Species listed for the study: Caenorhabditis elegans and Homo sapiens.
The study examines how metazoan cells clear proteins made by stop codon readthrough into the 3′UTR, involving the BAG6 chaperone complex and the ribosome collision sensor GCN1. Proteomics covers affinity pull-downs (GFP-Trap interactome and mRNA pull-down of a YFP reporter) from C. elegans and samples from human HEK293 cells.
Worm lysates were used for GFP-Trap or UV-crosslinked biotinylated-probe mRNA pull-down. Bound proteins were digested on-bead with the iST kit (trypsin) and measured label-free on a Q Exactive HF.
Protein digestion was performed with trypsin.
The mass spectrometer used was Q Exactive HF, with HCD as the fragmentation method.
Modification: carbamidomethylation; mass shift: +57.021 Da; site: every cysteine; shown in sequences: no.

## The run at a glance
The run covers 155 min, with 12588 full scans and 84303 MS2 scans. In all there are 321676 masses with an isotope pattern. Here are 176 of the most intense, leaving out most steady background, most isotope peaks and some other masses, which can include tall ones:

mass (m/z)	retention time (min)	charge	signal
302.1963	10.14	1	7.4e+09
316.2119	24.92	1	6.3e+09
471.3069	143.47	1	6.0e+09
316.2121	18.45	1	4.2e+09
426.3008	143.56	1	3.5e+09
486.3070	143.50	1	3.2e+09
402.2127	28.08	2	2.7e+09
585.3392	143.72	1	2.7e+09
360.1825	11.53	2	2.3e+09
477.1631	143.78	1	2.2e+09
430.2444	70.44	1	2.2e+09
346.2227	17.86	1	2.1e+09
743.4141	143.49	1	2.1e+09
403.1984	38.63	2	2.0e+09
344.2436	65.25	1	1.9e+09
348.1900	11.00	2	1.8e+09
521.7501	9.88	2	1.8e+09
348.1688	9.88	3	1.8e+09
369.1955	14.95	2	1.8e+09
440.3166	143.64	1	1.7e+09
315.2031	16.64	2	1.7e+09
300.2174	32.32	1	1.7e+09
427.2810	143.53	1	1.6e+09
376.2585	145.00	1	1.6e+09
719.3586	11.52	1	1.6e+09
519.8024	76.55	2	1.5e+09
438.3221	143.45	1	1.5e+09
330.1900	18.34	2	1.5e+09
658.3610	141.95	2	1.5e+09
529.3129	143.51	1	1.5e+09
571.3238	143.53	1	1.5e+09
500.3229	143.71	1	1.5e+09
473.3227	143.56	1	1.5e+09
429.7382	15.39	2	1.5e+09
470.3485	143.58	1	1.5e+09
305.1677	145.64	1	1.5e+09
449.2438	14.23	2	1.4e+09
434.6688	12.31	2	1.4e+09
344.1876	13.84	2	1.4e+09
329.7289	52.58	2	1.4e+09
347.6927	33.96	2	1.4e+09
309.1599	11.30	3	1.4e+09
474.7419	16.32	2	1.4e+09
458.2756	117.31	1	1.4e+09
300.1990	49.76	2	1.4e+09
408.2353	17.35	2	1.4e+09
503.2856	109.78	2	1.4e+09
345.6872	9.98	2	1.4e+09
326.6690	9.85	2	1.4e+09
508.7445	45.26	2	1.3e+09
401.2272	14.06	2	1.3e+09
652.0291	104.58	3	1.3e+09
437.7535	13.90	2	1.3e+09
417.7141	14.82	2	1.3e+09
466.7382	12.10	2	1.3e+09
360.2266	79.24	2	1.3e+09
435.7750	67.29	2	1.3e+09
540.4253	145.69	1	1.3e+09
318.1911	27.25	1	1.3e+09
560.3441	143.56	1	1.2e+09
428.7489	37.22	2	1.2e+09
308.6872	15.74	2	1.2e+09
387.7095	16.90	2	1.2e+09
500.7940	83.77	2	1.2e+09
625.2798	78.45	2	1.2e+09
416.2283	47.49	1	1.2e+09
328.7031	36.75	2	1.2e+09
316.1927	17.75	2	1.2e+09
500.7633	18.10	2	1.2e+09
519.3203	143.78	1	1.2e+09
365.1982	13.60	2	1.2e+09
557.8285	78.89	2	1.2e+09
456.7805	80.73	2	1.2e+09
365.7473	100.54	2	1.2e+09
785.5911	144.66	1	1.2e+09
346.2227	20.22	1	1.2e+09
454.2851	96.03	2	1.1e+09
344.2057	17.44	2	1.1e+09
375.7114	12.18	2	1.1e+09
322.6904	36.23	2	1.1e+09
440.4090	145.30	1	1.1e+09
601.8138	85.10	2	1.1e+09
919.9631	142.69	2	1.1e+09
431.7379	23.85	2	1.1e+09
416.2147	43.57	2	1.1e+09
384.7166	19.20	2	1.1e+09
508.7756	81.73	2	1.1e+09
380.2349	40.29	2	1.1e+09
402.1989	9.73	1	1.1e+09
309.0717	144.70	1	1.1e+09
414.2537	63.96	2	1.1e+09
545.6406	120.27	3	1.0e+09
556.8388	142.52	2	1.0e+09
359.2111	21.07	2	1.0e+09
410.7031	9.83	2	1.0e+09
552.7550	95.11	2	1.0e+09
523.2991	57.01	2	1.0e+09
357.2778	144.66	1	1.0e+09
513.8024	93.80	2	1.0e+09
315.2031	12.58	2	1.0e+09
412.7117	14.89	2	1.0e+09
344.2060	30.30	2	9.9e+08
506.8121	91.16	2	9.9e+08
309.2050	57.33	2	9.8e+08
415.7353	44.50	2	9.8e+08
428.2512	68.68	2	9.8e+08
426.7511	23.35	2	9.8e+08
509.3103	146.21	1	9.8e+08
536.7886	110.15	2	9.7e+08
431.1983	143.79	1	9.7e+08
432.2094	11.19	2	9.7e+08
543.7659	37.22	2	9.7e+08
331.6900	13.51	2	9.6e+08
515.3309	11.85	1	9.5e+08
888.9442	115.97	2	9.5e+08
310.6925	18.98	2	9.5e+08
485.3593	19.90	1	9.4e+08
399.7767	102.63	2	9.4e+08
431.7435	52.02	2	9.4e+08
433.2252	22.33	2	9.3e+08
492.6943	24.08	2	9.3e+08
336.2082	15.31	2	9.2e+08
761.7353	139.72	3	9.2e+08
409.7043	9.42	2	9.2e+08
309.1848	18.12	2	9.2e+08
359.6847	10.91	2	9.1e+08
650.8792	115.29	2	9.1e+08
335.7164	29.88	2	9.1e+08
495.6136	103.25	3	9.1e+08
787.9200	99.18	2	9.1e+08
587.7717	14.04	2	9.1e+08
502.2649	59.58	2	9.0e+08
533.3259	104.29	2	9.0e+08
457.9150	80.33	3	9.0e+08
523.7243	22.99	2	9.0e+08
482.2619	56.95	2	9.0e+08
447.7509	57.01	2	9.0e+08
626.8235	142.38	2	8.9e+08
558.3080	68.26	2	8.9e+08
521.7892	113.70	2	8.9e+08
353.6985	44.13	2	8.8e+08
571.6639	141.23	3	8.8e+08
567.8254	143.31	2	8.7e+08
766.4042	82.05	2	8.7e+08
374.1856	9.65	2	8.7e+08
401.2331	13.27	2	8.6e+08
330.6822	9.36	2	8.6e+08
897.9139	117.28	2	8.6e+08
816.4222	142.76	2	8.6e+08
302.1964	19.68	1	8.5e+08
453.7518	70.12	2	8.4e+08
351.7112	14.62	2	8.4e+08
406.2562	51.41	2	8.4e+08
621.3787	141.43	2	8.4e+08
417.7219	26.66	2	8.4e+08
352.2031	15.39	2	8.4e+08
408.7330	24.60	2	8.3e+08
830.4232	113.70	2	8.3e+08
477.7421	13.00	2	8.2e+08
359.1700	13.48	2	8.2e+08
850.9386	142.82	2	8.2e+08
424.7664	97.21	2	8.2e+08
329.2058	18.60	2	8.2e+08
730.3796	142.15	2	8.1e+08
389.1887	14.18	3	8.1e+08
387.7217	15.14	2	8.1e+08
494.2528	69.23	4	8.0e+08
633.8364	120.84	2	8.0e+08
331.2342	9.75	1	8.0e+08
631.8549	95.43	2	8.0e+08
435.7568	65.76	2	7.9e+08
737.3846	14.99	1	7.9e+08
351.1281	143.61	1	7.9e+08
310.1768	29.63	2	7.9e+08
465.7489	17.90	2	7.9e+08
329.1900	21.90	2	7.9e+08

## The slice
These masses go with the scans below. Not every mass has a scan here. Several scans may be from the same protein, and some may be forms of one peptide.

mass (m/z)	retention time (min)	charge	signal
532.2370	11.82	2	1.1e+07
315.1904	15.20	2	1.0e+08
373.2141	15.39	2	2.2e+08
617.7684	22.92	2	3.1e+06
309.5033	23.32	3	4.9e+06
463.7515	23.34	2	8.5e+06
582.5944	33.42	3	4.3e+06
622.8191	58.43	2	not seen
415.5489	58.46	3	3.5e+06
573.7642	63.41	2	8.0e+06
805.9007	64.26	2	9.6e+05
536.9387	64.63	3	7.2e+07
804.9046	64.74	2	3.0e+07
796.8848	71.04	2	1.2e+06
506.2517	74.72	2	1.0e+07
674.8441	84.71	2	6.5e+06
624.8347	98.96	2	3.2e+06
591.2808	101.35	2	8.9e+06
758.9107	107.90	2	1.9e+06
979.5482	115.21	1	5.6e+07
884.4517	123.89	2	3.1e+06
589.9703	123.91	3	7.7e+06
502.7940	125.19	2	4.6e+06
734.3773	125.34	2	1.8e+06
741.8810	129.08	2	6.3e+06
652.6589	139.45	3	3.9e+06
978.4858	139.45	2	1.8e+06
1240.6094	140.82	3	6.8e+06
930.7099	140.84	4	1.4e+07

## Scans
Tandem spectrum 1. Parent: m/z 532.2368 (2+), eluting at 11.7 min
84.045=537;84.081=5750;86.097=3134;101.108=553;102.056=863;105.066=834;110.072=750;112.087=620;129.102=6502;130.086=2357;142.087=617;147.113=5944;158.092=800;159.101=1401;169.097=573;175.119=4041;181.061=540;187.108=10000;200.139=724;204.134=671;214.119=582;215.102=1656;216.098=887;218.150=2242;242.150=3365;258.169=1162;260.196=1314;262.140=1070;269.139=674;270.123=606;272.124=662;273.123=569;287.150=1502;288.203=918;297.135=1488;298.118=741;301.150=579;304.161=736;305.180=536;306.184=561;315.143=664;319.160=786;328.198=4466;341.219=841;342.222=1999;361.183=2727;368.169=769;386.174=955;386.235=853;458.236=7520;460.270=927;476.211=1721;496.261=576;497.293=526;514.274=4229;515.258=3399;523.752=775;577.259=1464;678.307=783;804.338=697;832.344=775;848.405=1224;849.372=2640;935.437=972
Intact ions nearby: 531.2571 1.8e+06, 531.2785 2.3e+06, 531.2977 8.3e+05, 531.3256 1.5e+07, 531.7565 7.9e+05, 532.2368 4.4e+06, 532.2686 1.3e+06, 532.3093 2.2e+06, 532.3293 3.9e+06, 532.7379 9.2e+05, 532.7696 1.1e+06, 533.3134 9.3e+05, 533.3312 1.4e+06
Identified fragments: y1 175.12, y2 304.16, y3 361.18, y4 476.21, y5 577.26, y6 678.31, y8 849.37, b2 215.10, b3 272.12, y1-NH3 158.09, y8-NH3 832.34, a2 187.11, Imm-E-H2O 84.05, Imm-E 102.06, Imm-R-NH3 112.09
Likeliest peptide: DVGNTTN[+0.9840]GER
Conf.: 99%
Other candidates: none in contention
Source protein: Probable histone deacetylase complex subunit SAP18 (C16C10.4, Q09250)

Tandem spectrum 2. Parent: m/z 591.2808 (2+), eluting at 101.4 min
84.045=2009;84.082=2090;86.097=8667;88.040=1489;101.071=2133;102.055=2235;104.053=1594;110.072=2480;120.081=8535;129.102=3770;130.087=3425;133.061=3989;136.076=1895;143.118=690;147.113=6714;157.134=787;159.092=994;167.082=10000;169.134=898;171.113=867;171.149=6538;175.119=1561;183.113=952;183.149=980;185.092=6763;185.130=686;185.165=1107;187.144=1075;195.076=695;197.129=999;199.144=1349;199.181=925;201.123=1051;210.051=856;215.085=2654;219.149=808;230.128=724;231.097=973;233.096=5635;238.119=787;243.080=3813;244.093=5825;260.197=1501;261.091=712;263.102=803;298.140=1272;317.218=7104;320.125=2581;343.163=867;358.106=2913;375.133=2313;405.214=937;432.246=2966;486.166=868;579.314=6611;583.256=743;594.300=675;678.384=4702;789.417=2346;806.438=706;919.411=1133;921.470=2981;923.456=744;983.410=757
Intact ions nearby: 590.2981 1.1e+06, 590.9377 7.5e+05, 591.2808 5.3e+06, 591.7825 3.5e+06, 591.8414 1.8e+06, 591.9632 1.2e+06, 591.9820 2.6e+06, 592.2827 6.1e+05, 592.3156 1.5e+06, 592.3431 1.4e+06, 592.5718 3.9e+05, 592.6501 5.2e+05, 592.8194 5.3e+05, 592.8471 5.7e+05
Identified fragments: y1 147.11, y2 260.20, y3 317.22, y4 432.25, y5 579.31, y6 678.38, y7 806.44, y8 921.47, b2 261.09, y1-H2O 129.10, y1-NH3 130.09, y7-NH3 789.42, b2-H2O 243.08, b3-H2O 358.11, b4-H2O 486.17, a1 102.06, a2 233.10, int GL-CO 143.12, int GL 171.11, int DQ 244.09, int FD 263.10, int FDG 320.13, int DQV 343.16, int MDQ 375.13, Imm-E-H2O 84.05, Imm-K-NH3 84.08, Imm-L/I 86.10, Imm-D 88.04, Imm-Q 101.07, Imm-M 104.05, Imm-F 120.08
Likeliest peptide: EMDQVFDGLK
Conf.: 99%
Other candidates: none in contention
Source protein: Transmembrane GTPase fzo-1 (fzo-1, Q23424)

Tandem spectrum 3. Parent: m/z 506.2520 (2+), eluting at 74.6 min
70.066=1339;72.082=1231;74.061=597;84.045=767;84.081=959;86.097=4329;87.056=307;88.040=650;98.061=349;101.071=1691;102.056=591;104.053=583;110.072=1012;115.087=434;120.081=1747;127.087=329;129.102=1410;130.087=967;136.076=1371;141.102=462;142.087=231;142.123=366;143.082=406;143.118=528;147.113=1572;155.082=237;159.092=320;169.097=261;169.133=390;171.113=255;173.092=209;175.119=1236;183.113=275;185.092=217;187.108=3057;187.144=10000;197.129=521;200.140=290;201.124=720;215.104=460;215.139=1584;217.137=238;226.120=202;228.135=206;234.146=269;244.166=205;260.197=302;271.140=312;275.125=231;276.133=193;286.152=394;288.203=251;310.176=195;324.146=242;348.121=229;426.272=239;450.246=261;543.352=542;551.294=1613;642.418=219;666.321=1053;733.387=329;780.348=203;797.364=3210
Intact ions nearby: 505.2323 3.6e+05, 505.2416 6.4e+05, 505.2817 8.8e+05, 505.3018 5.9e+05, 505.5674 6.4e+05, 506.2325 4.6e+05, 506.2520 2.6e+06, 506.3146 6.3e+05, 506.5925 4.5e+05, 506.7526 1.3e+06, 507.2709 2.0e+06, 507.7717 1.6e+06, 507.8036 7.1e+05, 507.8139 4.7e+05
Identified fragments: y1 175.12, y3 450.25, y4 551.29, y5 666.32, y6 797.36, b2 215.14, y2-NH3 286.15, b2-H2O 197.13, a1 74.06, a2 187.14, int FQ 276.13, int MDT 348.12, Imm-Q-NH3 84.05, Imm-L/I 86.10, Imm-D 88.04, Imm-Q 101.07, Imm-M 104.05, Imm-F 120.08
Likeliest peptide: TIMDTFQR
Conf.: 99%
Other candidates: none in contention
Source protein: Transmembrane GTPase fzo-1 (fzo-1, Q23424)

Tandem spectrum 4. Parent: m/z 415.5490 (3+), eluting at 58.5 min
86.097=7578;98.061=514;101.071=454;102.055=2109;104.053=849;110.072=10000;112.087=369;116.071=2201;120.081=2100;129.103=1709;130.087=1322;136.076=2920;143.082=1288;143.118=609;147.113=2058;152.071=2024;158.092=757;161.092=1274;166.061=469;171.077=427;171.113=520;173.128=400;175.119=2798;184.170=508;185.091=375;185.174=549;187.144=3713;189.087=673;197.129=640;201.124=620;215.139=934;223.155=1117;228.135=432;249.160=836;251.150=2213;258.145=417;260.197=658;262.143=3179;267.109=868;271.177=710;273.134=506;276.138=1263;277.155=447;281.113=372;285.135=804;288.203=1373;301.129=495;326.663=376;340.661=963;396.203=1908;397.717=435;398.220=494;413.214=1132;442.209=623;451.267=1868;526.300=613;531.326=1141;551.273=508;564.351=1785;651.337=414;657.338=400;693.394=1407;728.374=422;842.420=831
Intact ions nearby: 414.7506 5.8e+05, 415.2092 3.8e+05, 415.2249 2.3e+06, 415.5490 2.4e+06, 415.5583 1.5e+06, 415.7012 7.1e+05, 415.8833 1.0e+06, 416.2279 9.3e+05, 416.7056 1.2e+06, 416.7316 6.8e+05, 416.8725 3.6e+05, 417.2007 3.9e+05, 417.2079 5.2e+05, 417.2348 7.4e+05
Identified fragments: y1 147.11, y3 413.21, y4 526.30, y5 657.34, y6 728.37, y7 842.42, b2 189.09, y1-H2O 129.10, y1-NH3 130.09, y2-H2O 258.15, b2-H2O 171.08, a2 161.09, a3 262.14, Imm-L/I 86.10, Imm-E 102.06, Imm-M 104.05, Imm-H 110.07
Likeliest peptide: STTINAMLHEK
Conf.: 99%
Other candidates: none in contention
Source protein: Transmembrane GTPase fzo-1 (fzo-1, Q23424)
Probable co-eluting peptide: HLYHELYLR/3 at m/z 415.22, with y1 175.12, b2 251.15, y2 288.20, y3 451.27, b4 551.27, y4 564.35, y5 693.39

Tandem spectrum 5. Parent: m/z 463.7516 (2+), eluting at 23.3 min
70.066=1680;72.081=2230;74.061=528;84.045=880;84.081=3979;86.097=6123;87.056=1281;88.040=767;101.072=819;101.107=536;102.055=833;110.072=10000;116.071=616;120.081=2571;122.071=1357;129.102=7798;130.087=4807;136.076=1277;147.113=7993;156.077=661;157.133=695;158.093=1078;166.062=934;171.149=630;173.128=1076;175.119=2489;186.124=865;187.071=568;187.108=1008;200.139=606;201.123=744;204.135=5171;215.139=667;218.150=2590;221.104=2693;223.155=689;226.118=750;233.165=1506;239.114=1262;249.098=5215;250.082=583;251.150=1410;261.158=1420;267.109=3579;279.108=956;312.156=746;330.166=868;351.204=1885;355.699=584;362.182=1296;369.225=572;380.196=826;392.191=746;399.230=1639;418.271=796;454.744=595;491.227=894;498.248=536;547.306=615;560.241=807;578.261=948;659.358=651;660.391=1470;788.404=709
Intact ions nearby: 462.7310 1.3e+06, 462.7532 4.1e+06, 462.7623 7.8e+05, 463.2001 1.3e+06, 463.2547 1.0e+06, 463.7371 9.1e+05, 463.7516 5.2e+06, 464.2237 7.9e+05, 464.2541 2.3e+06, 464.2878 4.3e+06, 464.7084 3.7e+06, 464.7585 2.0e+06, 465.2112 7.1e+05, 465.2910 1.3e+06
Identified fragments: y1 147.11, y2 218.15, y4 418.27, y5 547.31, y6 660.39, y7++ 399.23, b2 267.11, b3 380.20, y1-H2O 129.10, y1-NH3 130.09, y2-H2O 200.14, y2-NH3 201.12, b2-H2O 249.10, b3-H2O 362.18, b4-H2O 491.23, b5-H2O 578.26, a1 102.06, a2 239.11, parent-H2O++ 454.74, int HL-CO 223.16, int HL 251.15, int LES-H2O 312.16, int LES 330.17, Imm-E-H2O 84.05, Imm-K-NH3 84.08, Imm-L/I 86.10, Imm-K 101.11, Imm-H 110.07
Likeliest peptide: EHLESIAK
Conf.: 99%
Other candidates: none in contention
Source protein: Small ribosomal subunit protein mS25 (mrps-25, Q9N361)

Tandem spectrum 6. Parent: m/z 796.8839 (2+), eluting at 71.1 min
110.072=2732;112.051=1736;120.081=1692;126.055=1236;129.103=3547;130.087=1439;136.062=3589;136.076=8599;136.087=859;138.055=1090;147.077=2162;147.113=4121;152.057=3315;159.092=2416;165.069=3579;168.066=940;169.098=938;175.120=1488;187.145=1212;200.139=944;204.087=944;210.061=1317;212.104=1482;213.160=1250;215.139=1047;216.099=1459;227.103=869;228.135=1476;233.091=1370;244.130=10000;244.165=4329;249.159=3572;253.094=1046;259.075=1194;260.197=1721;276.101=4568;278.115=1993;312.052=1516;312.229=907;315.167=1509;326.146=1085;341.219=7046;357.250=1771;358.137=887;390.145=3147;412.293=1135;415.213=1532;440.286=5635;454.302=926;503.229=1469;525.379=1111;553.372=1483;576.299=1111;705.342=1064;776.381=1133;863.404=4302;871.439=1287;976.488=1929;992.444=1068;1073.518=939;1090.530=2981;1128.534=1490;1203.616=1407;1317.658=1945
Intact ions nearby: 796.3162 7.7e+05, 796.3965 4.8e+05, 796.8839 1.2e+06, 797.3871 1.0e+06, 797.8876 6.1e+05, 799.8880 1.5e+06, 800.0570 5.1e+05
Identified fragments: y1 147.11, y2 260.20, y5 576.30, y6 705.34, y7 776.38, y8 863.40, y9 976.49, y10 1090.53, y11 1203.62, y12 1317.66, b2 276.10, b3 390.15, b4 503.23, y1-H2O 129.10, y1-NH3 130.09, y10-NH3 1073.52, b2-CH4SO 212.10, b2-NH3 259.08, b3-CH4SO 326.15, int NLS 315.17, int LNL 341.22
Likeliest peptide: M[+15.9949]QNLNLSAENSDLK
Conf.: 99%
Other candidates: none in contention
Source protein: Transmembrane protein (CELE_F22E5.9, O16705)

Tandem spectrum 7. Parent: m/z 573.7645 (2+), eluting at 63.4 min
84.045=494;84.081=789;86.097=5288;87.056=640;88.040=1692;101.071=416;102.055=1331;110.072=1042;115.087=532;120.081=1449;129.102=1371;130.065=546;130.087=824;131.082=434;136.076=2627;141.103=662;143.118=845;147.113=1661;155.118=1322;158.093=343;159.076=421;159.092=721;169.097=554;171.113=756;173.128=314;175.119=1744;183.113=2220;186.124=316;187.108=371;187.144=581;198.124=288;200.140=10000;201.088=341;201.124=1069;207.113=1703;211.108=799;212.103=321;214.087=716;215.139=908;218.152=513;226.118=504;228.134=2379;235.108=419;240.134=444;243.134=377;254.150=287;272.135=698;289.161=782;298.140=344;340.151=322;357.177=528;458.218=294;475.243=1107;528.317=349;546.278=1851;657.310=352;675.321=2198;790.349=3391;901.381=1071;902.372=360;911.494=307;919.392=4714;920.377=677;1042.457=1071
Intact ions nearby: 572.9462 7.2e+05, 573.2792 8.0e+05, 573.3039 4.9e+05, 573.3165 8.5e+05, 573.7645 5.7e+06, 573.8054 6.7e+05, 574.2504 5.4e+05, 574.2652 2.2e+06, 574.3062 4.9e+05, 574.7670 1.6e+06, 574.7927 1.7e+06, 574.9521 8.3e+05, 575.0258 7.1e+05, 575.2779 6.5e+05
Identified fragments: y1 175.12, y2 289.16, y3 475.24, y4 546.28, y5 675.32, y6 790.35, y7 919.39, b2 228.13, b3 357.18, y1-NH3 158.09, y2-NH3 272.14, y3-NH3 458.22, y5-H2O 657.31, y7-H2O 901.38, y7-NH3 902.37, b2-NH3 211.11, b3-NH3 340.15, a1 87.06, a2 200.14, int EA 201.09, int LE-CO 215.14, int LE 243.13, Imm-E-H2O 84.05, Imm-L/I 86.10, Imm-D 88.04, Imm-E 102.06, Imm-W 159.09
Likeliest peptide: NLEDEAWNR
Conf.: 99%
Other candidates: none in contention
Source protein: Putative rRNA methyltransferase (CELE_H06I04.3, Q9N5N9)

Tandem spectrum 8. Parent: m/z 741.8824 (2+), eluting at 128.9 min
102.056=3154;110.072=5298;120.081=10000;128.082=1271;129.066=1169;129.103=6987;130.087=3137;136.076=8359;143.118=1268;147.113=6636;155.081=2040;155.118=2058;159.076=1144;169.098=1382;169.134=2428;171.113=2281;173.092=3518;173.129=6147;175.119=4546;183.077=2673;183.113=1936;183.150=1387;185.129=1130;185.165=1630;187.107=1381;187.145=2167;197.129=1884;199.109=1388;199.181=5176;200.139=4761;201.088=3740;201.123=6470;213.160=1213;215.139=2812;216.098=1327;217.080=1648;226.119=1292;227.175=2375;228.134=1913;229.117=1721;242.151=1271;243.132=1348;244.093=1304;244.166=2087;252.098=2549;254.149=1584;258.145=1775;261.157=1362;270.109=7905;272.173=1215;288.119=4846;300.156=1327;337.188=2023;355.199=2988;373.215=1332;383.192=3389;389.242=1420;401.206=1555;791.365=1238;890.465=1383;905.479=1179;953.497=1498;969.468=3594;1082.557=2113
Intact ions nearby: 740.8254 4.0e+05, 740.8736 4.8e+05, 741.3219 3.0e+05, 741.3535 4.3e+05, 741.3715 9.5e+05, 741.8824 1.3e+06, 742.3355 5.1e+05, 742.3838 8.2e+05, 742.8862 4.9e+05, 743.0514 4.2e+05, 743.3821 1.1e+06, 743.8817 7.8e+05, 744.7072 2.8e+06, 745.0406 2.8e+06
Identified fragments: y1 147.11, y3 389.24, y6++ 383.19, y8 969.47, y9 1082.56, b2 201.09, b3 288.12, b4 401.21, y1-H2O 129.10, y1-NH3 130.09, y2-H2O 258.15, b2-H2O 183.08, b3-H2O 270.11, a1 102.06, a2 173.09, Imm-F 120.08
Likeliest peptide: EASIIGFNM[+31.9898]VLEK
Conf.: 55%
Other candidates: none in contention
Source protein: Transposase (B0513.4, O45227), if the peptide is right

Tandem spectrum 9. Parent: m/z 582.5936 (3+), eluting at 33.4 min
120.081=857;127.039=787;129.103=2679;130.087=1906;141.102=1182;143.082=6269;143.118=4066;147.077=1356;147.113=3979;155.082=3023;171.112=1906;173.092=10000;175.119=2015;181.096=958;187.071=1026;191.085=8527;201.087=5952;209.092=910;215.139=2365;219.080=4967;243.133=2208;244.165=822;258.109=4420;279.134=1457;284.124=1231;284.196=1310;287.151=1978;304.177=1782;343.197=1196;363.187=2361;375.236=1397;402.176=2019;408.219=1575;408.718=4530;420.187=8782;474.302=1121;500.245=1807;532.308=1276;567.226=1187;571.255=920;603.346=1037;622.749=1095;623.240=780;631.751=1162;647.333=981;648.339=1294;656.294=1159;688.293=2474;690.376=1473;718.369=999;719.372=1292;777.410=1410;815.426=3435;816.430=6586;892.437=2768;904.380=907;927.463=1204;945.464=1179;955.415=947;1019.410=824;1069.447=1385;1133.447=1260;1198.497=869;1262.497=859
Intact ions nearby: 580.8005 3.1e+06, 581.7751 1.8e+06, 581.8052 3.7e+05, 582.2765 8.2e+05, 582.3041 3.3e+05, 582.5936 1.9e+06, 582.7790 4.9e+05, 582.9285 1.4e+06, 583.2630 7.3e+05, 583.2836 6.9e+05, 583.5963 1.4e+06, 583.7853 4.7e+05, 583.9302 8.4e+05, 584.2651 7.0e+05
Identified fragments: y1 147.11, y3 363.19, y4 500.25, y7 904.38, y8 1019.41, y9 1133.45, y9++ 567.23, y10 1262.50, y10++ 631.75, y11++ 688.29, b2 201.09, b3 258.11, y1-H2O 129.10, y1-NH3 130.09, y8-CH4SO 955.42, y9-CH4SO 1069.45, y10-CH4SO 1198.50, y10-H2O++ 622.75, y10-NH3++ 623.24, y11-CH4SO++ 656.29, a2 173.09, int GIL 284.20
Likeliest peptide: AEGILENDQM[+15.9949]EHSEK
Conf.: 99%
Other candidates: none in contention
Source protein: Putative rRNA methyltransferase (CELE_H06I04.3, Q9N5N9)

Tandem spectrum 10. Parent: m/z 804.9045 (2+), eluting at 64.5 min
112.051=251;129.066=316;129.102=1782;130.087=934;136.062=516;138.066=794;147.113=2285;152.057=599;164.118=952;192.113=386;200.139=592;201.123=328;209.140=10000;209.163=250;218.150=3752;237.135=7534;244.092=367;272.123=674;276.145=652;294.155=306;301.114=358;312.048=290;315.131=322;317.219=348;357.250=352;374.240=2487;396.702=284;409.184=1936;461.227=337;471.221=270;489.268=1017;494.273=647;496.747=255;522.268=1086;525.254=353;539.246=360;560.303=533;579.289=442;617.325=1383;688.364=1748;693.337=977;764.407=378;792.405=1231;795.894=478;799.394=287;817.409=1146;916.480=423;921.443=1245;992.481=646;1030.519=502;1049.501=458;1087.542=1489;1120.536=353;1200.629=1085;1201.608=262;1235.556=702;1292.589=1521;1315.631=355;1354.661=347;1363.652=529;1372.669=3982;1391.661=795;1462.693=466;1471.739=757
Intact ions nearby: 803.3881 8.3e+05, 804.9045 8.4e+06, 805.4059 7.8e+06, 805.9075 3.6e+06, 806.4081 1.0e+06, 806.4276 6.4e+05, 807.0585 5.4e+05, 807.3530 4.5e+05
Identified fragments: y1 147.11, y2 218.15, y3 317.22, y4 374.24, y5 489.27, y6 560.30, y7 617.33, y8 688.36, y9 817.41, y10 916.48, y11 1030.52, y12 1087.54, y13 1200.63, y15 1372.67, y16 1471.74, b2 237.14, b3 294.16, b4 409.18, b5 522.27, b6 579.29, b7 693.34, b8 792.41, b8++ 396.70, b9 921.44, b9++ 461.23, b10 992.48, b10++ 496.75, b11 1049.50, b11++ 525.25, b12 1120.54, b13 1235.56, b14 1292.59, b15 1391.66, b16 1462.69, y1-H2O 129.10, y1-NH3 130.09, y2-H2O 200.14, y2-NH3 201.12, y9-H2O 799.39, y15-H2O 1354.66, b3-H2O 276.15, a2 209.14, a5 494.27, a8 764.41, parent-H2O++ 795.89, int AG 129.07, int GAD 244.09, int VGD 272.12, int GADG 301.11, int AGAD 315.13
Likeliest peptide: HVGDLGNVEAGADGVAK
Conf.: 99%
Other candidates: none in contention
Source protein: Superoxide dismutase [Cu-Zn] (sod-1, P34697)

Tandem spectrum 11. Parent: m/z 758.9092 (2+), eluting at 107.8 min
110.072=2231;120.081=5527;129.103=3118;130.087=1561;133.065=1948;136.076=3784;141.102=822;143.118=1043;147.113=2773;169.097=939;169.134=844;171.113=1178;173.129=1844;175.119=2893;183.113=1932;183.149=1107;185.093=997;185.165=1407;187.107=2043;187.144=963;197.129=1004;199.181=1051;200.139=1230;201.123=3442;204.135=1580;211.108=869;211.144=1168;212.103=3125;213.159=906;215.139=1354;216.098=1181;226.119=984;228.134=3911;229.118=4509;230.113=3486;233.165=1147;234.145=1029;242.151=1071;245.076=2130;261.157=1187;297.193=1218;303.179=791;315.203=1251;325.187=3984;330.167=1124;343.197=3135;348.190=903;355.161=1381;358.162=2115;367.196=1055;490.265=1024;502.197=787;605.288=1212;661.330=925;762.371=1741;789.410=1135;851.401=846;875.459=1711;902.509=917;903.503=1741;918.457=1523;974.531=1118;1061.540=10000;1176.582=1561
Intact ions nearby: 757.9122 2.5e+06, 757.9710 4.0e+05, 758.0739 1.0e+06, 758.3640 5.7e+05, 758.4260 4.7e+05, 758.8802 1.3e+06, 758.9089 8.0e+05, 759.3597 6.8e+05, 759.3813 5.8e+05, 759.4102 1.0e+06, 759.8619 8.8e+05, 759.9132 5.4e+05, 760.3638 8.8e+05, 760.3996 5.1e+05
Identified fragments: y1 175.12, y2 303.18, y6 661.33, y7 762.37, y8 875.46, y9 974.53, y10 1061.54, y11 1176.58, b2 228.13, b2-NH3 211.11, a2 200.14, int SAA-H2O 212.10, int SAA 230.11
Likeliest peptide: LNLN[+0.9840]SVLTSAAEQR
Conf.: 85%
Other candidates: none in contention
Source protein: Transmembrane GTPase fzo-1 (fzo-1, Q23424)

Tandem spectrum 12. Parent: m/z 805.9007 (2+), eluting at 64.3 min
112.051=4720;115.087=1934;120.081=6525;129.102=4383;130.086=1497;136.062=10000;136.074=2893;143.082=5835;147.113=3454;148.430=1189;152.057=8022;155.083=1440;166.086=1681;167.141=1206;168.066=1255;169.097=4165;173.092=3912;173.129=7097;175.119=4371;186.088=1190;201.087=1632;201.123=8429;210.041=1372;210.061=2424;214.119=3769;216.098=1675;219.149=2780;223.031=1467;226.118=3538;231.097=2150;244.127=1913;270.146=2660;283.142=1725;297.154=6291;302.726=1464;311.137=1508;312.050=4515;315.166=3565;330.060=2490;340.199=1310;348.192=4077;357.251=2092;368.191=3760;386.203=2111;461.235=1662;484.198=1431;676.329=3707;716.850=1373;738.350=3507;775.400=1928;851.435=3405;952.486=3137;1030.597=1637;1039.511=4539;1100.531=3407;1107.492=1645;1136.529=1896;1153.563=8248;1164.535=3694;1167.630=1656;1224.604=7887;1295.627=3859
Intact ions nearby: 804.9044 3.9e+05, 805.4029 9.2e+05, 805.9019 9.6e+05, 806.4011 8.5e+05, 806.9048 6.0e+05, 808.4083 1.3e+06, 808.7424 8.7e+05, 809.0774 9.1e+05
Identified fragments: y1 147.11, y4 461.24, y6 676.33, y7 775.40, y10 1107.49, y11 1164.54, b2 201.12, b3 348.19, y1-H2O 129.10, y1-NH3 130.09, y11-CH4SO 1100.53, a2 173.13, Imm-F 120.08
Likeliest peptide: TVFVGGM[+15.9949]QVNTNEAK
Conf.: 95%
Other candidates: none in contention
Source protein: UDP-glucuronosyltransferase (ugt-18, Q23323)
Probable co-eluting peptide: AAATAANSTINSTFNR/2 at m/z 805.40, with b2 143.08, y1 175.12, b3 214.12, b4 315.17, b5 386.20, y6 738.35, y7 851.44, y8 952.49, y9 1039.51, y10 1153.56, y11 1224.60, y12 1295.63

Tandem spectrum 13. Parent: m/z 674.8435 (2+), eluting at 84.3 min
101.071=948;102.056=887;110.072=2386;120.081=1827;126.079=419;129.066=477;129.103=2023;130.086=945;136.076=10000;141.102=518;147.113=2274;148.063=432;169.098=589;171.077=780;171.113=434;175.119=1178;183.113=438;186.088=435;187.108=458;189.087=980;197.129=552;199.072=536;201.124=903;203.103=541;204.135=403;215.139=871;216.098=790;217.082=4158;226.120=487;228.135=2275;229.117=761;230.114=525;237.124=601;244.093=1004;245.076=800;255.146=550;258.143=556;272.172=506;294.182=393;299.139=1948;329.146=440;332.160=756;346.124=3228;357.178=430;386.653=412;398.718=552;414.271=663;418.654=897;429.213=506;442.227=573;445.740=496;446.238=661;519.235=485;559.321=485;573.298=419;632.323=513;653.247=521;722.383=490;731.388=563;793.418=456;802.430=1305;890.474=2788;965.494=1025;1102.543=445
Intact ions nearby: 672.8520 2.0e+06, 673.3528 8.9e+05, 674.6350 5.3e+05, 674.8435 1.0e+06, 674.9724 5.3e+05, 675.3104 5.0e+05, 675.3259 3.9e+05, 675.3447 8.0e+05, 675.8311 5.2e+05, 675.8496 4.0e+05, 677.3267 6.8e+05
Identified fragments: y1 147.11, y4 446.24, y5 559.32, y6 722.38, y7 793.42, y8 890.47, y8++ 445.74, b2 217.08, b3 346.12, y1-H2O 129.10, y1-NH3 130.09, y4-NH3 429.21, b2-H2O 199.07, a2 189.09, int PA-CO 141.10, int PA 169.10, int QG 186.09, int DE 245.08, int PAY 332.16, Imm-Q 101.07, Imm-E 102.06, Imm-Y 136.08
Likeliest peptide: TDELPAYLQGNK
Conf.: 99%
Other candidates: none in contention
Source protein: m7GpppN-mRNA hydrolase dcap-2 (dcap-2, O62255)
Probable co-eluting peptide: YYTYDNTHYAVISCPR/3 at m/z 674.97, with y1 175.12, y2 272.17, y4 519.24, y5 632.32, y6 731.39, y7 802.43, y8 965.49, y9 1102.54

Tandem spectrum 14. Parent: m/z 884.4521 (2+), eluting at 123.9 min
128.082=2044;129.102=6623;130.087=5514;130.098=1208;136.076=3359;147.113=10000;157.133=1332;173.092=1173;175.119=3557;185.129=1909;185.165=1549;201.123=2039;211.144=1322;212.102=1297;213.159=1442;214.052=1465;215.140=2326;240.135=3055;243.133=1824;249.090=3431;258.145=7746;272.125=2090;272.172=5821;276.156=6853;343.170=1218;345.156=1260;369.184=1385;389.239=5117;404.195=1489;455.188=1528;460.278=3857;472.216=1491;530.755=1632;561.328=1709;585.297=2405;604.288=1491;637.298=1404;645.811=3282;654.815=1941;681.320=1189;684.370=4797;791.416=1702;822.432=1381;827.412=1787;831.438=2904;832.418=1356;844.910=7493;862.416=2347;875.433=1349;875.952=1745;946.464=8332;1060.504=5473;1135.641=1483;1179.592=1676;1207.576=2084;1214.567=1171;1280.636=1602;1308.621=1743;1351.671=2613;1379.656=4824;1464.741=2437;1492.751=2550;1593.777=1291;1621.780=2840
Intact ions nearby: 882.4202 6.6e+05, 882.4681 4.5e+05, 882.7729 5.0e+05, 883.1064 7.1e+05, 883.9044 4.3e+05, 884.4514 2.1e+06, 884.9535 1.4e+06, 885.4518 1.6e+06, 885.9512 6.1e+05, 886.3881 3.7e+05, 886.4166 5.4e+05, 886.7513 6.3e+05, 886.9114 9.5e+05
Identified fragments: y1 147.11, y2 276.16, y3 389.24, y4 460.28, y5 561.33, y7 822.43, y13++ 791.42, b3 343.17, b4 472.22, b5 585.30, b6 684.37, b7 831.44, b8 946.46, b9 1060.50, b9++ 530.76, b10 1207.58, b10++ 604.29, b11 1308.62, b11++ 654.82, b12 1379.66, b13 1492.75, b14 1621.78, y1-H2O 129.10, y1-NH3 130.09, y2-H2O 258.15, b4-NH3 455.19, b11-H2O++ 645.81, b12-H2O++ 681.32, a12 1351.67, a13 1464.74, parent-H2O++ 875.43, int AL-CO 157.13, int TA 173.09, int AL 185.13, int IV-CO 185.17, int IV 213.16, int EI-CO 215.14, int EI 243.13
Likeliest peptide: ADREIVFDNFTALEK
Conf.: 99%
Other candidates: none in contention
Source protein: Acyl-CoA dehydrogenase family member 11 (acdh-11, Q9XWZ2)

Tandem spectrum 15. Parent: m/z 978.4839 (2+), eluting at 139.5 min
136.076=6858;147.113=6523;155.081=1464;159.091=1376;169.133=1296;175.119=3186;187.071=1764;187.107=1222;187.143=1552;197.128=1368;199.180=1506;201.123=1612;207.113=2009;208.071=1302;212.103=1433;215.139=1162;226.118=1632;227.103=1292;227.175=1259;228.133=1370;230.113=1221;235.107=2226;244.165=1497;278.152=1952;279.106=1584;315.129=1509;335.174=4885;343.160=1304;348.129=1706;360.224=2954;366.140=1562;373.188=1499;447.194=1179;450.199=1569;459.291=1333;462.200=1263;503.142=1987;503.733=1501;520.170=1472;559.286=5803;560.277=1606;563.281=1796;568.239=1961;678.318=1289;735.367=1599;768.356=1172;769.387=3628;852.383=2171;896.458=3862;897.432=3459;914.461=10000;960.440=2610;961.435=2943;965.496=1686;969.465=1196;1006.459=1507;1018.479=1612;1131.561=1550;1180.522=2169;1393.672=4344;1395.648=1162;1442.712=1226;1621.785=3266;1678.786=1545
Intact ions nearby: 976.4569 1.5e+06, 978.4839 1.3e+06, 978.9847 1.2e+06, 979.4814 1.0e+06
Identified fragments: y1 147.11, y2 278.15, y3 335.17, y4 450.20, y5 563.28, y6 678.32, b2 235.11, b9 1018.48, b10 1131.56, b12 1393.67, b14 1621.79, b15 1678.79, a2 207.11, parent-H2O++ 969.47, int LND 343.16, int VLF 360.22, Imm-Y 136.08
Likeliest peptide: AYLNDGREVLFDLDGMK
Conf.: 99%
Other candidates: none in contention
Source protein: Small ribosomal subunit protein mS25 (mrps-25, Q9N361)

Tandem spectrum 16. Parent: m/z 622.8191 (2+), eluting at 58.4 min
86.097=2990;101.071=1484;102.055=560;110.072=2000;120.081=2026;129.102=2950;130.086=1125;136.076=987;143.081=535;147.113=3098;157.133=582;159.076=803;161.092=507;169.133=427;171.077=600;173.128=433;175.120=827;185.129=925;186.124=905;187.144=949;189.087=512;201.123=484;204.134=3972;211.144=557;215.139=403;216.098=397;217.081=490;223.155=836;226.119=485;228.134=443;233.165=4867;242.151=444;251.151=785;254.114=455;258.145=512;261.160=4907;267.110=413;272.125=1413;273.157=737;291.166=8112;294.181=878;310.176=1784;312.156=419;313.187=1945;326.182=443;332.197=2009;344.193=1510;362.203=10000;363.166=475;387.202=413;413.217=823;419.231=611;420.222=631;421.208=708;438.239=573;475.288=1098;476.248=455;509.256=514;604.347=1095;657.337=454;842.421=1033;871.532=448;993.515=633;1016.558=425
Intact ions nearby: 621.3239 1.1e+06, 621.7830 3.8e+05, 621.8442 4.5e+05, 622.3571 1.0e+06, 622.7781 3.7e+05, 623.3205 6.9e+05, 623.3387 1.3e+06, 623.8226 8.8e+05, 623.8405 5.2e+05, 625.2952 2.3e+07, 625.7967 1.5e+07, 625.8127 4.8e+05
The same neutral mass as scan 4, in a different charge state and at about the same time. The peaks in common include scan 4's b2, y1, y3, y5 and y7.
Identified fragments: y1 147.11, y3 413.22, y5 657.34, y7 842.42, b2 189.09, y1-H2O 129.10, y1-NH3 130.09, y2-H2O 258.15, b2-H2O 171.08, b3-H2O 272.13, a2 161.09, Imm-L/I 86.10, Imm-E 102.06, Imm-H 110.07
Likeliest peptide: STTINAMLHEK
Conf.: 99%
Other candidates: none in contention
Source protein: Transmembrane GTPase fzo-1 (fzo-1, Q23424)

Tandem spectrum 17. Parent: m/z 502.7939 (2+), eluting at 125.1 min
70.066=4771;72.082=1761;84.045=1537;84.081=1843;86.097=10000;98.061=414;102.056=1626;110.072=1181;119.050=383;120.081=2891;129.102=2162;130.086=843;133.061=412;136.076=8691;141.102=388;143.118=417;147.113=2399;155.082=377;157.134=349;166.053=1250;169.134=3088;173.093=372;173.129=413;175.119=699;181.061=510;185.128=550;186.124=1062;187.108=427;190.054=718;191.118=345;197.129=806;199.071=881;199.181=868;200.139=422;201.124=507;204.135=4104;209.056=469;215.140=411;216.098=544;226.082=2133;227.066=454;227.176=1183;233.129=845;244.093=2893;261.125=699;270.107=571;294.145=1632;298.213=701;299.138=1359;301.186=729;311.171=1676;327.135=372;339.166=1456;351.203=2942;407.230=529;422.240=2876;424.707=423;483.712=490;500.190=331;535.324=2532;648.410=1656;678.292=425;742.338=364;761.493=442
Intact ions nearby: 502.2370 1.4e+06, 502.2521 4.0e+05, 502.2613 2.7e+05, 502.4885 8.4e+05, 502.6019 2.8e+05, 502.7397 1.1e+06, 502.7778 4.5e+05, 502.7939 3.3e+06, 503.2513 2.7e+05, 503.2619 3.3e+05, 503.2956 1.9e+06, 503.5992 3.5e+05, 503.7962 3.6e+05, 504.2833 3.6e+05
Identified fragments: y1 147.11, y2 204.14, y3 351.20, y4 422.24, y5 535.32, y6 648.41, y7 761.49, b2 244.09, y1-H2O 129.10, y1-NH3 130.09, y2-H2O 186.12, y2-NH3 187.11, b2-H2O 226.08, b2-NH3 227.07, b3-H2O 339.17, a1 102.06, a2 216.10, int LA-CO 157.13, int LA 185.13, int IL-CO 199.18, int IL 227.18, int LLA 298.21, Imm-E-H2O 84.05, Imm-K-NH3 84.08, Imm-L/I 86.10, Imm-F 120.08
Likeliest peptide: ENILLAFGK
Conf.: 99%
Other candidates: none in contention
Source protein: Acyl-CoA dehydrogenase family member 11 (acdh-11, Q9XWZ2)

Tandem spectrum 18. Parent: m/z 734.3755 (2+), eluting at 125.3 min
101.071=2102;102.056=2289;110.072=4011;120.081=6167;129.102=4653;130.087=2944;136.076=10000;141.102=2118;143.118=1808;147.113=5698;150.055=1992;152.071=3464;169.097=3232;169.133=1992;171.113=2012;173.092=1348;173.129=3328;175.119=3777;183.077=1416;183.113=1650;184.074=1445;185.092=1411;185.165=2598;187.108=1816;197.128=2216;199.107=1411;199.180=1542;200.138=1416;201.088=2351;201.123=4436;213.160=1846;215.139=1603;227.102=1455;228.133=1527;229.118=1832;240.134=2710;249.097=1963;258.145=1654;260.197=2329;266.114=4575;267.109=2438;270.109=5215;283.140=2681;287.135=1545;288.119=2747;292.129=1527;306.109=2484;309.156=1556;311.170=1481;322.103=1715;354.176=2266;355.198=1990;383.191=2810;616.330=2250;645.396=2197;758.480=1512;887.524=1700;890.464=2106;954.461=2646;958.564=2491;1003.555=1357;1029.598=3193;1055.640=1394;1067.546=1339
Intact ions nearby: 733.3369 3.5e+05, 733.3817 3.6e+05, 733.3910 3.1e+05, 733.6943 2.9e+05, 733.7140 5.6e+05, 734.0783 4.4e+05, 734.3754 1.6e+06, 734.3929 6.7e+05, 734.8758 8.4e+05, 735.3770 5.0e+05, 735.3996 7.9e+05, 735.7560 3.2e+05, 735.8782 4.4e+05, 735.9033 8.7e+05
Identified fragments: y1 147.11, y8 954.46, y9 1067.55, b2 201.09, b3 288.12, y1-H2O 129.10, y1-NH3 130.09, y2-H2O 258.15, y8-CH4SO 890.46, b2-H2O 183.08, b3-H2O 270.11, b4-H2O 383.19, a1 102.06, a2 173.09, Imm-F 120.08
Likeliest peptide: EASIIGFN[+0.9840]M[+15.9949]VLEK
Conf.: 75%
Other candidates: none in contention
Source protein: Transposase (B0513.4, O45227), if the peptide is right

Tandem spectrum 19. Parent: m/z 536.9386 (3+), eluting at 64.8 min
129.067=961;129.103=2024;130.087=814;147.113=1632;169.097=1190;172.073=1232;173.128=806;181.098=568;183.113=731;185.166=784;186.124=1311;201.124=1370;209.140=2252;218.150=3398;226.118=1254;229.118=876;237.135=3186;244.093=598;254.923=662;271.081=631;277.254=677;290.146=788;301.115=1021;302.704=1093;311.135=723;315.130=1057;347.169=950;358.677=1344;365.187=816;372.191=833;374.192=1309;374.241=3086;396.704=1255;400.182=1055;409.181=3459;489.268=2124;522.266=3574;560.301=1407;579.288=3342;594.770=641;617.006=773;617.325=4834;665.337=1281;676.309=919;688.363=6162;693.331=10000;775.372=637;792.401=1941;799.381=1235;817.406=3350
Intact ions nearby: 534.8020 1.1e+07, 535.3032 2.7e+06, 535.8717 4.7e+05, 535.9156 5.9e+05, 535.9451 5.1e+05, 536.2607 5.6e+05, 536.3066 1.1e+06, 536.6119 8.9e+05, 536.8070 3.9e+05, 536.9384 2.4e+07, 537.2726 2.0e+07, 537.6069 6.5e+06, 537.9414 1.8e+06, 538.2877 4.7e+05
The same neutral mass as scan 10, at another charge and at about the same time. Shared peaks include scan 10's y1, y2, y4, y5, y6, y7, y8 and y9.
Identified fragments: y1 147.11, y2 218.15, y4 374.24, y5 489.27, y6 560.30, y7 617.33, y8 688.36, y9 817.41, b2 237.14, b4 409.18, b5 522.27, b6 579.29, b6++ 290.15, b7 693.33, b7++ 347.17, b8 792.40, b8++ 396.70, y1-H2O 129.10, y1-NH3 130.09, y2-NH3 201.12, b7-NH3 676.31, b8-NH3 775.37, a2 209.14, a7 665.34, int AG 129.07, int GN 172.07, int DL 229.12, int GAD 244.09, int GADG 301.12, int AGAD 315.13, int DLGN 400.18
Likeliest peptide: HVGDLGNVEAGADGVAK
Conf.: 99%
Other candidates: none in contention
Source protein: Superoxide dismutase [Cu-Zn] (sod-1, P34697)

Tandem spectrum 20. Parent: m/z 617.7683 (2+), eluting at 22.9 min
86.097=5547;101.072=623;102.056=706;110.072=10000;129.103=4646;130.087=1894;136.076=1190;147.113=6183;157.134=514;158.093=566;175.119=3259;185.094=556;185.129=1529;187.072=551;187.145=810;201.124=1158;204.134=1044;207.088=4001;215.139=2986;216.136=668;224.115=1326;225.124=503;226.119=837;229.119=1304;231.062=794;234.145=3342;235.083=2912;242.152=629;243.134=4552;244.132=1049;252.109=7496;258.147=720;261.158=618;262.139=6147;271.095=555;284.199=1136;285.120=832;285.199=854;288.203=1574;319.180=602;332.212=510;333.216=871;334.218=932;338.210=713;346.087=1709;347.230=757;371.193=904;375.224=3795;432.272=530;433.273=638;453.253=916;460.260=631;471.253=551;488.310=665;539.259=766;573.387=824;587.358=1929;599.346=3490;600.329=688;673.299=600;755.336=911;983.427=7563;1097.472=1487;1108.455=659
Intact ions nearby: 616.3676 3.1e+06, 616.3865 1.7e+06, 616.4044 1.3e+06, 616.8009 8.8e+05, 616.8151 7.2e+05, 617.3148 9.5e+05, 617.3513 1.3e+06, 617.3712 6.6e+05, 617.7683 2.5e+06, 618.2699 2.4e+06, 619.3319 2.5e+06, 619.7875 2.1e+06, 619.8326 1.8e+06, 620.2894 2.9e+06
Identified fragments: y1 175.12, y4 539.26, y6 755.34, y8 983.43, y9 1097.47, b2 252.11, y1-NH3 158.09, b2-NH3 235.08, a2 224.12, Imm-E 102.06, Imm-H 110.07, Imm-Y 136.08
Likeliest peptide: HNPMSEYNSR
Conf.: 99%
Other candidates: none in contention
Source protein: Probable histone deacetylase complex subunit SAP18 (C16C10.4, Q09250)

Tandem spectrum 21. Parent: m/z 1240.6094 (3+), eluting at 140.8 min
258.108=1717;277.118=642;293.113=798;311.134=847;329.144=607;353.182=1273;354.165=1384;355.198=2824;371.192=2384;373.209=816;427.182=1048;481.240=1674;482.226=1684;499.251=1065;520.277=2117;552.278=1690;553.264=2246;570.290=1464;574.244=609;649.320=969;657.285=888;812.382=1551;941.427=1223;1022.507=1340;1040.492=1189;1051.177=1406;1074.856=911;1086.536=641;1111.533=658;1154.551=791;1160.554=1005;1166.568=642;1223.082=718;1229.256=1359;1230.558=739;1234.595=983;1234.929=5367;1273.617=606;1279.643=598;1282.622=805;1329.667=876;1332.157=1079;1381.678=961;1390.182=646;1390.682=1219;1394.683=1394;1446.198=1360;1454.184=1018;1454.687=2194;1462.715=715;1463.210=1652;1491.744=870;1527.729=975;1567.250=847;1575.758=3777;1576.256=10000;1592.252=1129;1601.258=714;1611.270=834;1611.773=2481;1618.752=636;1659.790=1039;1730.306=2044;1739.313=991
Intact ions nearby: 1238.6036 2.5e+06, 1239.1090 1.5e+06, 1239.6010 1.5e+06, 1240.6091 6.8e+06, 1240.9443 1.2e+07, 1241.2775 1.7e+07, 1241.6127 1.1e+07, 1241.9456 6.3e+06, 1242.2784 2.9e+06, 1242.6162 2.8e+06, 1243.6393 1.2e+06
Identified fragments: y3 373.21, y4 520.28, y5 649.32, y6 812.38, y7 941.43, y8 1040.49, y13 1659.79, y16++ 1022.51, y22++ 1329.67, y24++ 1462.72, y26++ 1575.76, y27++ 1611.27, b3 371.19, b4 499.25, b5 570.29, b24++ 1390.18, y3-H2O 355.20, y26-NH3++ 1567.25, b3-H2O 353.18, b3-NH3 354.17, b4-H2O 481.24, b4-NH3 482.23, b5-H2O 552.28, b5-NH3 553.26, b19-NH3++ 1086.54, b22-NH3++ 1282.62, b23-NH3++ 1332.16, b24-NH3++ 1381.68, b25-NH3++ 1446.20, b26-NH3++ 1527.73, b27-NH3++ 1592.25, b29-NH3++ 1730.31, parent-H2O+++ 1234.60, parent-NH3+++ 1234.93, int EQ 258.11, int EF 277.12, int EY 293.11, int EQA-H2O 311.13, int EQA 329.14, b24++ isotope 1390.68, y24++ isotope 1463.21, y26++ isotope 1576.26, y27++ isotope 1611.77
Likeliest peptide: QIEQAPEHETLLEASRLDQYQTVVEYEFEPK
Conf.: 90%
Other candidates: none in contention
Source protein: Vitellogenin-6 (vit-6, P18948)

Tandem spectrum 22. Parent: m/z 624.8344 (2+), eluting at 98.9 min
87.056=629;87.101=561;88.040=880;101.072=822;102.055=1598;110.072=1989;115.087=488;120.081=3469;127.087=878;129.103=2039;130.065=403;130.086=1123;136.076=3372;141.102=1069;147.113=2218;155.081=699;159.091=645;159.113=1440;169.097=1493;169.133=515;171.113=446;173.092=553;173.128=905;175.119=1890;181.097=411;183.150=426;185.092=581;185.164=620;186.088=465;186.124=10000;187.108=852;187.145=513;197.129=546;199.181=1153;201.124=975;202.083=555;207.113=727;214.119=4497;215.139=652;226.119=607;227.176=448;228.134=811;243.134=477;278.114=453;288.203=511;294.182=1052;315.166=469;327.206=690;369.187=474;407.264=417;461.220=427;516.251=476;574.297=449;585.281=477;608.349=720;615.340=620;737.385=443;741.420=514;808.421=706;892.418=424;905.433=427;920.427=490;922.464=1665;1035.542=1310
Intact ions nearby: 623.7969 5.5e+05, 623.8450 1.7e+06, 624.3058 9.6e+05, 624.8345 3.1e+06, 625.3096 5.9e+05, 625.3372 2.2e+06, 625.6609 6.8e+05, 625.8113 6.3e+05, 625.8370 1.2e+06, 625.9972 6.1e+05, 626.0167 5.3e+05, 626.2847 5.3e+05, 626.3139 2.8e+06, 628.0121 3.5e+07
Identified fragments: y1 147.11, y2 294.18, y3 407.26, y6 737.39, y7 808.42, y8 922.46, y9 1035.54, b2 214.12, b3 327.21, y1-H2O 129.10, y1-NH3 130.09, y8-NH3 905.43, a1 87.06, a2 186.12, int NA 186.09, int SN 202.08, int IN 228.13, int SNL 315.17, Imm-E 102.06, Imm-F 120.08
Likeliest peptide: NVINAESNLFK
Conf.: 99%
Other candidates: none in contention
Source protein: UDP-glucuronosyltransferase (ugt-18, Q23323)

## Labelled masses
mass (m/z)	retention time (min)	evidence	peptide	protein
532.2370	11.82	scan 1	DVGNTTN[+0.9840]GER	C16C10.4
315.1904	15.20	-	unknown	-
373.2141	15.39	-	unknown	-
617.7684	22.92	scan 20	HNPMSEYNSR	C16C10.4
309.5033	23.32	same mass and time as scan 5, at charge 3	EHLESIAK	mrps-25
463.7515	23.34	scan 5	EHLESIAK	mrps-25
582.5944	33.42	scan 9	AEGILENDQM[+15.9949]EHSEK	Putative rRNA methyltransferase (Q9N5N9)
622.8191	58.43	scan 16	STTINAMLHEK	fzo-1
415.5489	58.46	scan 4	STTINAMLHEK	fzo-1
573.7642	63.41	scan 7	NLEDEAWNR	Putative rRNA methyltransferase (Q9N5N9)
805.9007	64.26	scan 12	TVFVGGM[+15.9949]QVNTNEAK	ugt-18
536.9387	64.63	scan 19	HVGDLGNVEAGADGVAK	sod-1
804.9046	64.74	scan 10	HVGDLGNVEAGADGVAK	sod-1
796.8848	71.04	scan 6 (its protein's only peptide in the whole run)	M[+15.9949]QNLNLSAENSDLK	Transmembrane protein (O16705) (rests on one peptide)
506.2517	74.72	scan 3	TIMDTFQR	fzo-1
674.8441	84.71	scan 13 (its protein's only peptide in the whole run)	TDELPAYLQGNK	dcap-2 (rests on one peptide)
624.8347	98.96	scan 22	NVINAESNLFK	ugt-18
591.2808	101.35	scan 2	EMDQVFDGLK	fzo-1
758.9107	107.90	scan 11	LNLN[+0.9840]SVLTSAAEQR	fzo-1
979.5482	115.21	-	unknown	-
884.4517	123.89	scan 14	ADREIVFDNFTALEK	acdh-11
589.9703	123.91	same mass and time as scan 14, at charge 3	ADREIVFDNFTALEK	acdh-11
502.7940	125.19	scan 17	ENILLAFGK	acdh-11
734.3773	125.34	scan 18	EASIIGFN[+0.9840]M[+15.9949]VLEK (uncertain)	Transposase (O45227), if the peptide is right
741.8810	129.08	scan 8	EASIIGFNM[+31.9898]VLEK (uncertain)	Transposase (O45227), if the peptide is right
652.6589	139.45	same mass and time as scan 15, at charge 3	AYLNDGREVLFDLDGMK	mrps-25
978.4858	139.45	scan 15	AYLNDGREVLFDLDGMK	mrps-25
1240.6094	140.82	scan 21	QIEQAPEHETLLEASRLDQYQTVVEYEFEPK	vit-6
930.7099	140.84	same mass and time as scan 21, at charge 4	QIEQAPEHETLLEASRLDQYQTVVEYEFEPK	vit-6

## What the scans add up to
- Scans 1 and 20: 2 peptides of Probable histone deacetylase complex subunit SAP18 (C16C10.4, Q09250). These scans cover residues 37-46 and 105-114 of its 166 residues.
- Scans 2, 3, 4, 11 and 16: 4 peptides of Transmembrane GTPase fzo-1 (fzo-1, Q23424). These scans cover residues 91-98, 114-124, 384-397 and 704-713 of its 774 residues.
- Scans 5 and 15: 2 peptides of Small ribosomal subunit protein mS25 (mrps-25, Q9N361). These scans cover residues 80-96 and 118-125 of its 170 residues.
- Scans 7 and 9: 2 peptides of Putative rRNA methyltransferase (CELE_H06I04.3, Q9N5N9). These scans cover residues 649-657 and 728-742 of its 833 residues.
- Scans 12 and 22: 2 peptides of UDP-glucuronosyltransferase (ugt-18, Q23323). These scans cover residues 164-174 and 269-283 of its 533 residues.
- Scans 14 and 17: 2 peptides of Acyl-CoA dehydrogenase family member 11 (acdh-11, Q9XWZ2). These scans cover residues 482-490 and 600-614 of its 617 residues.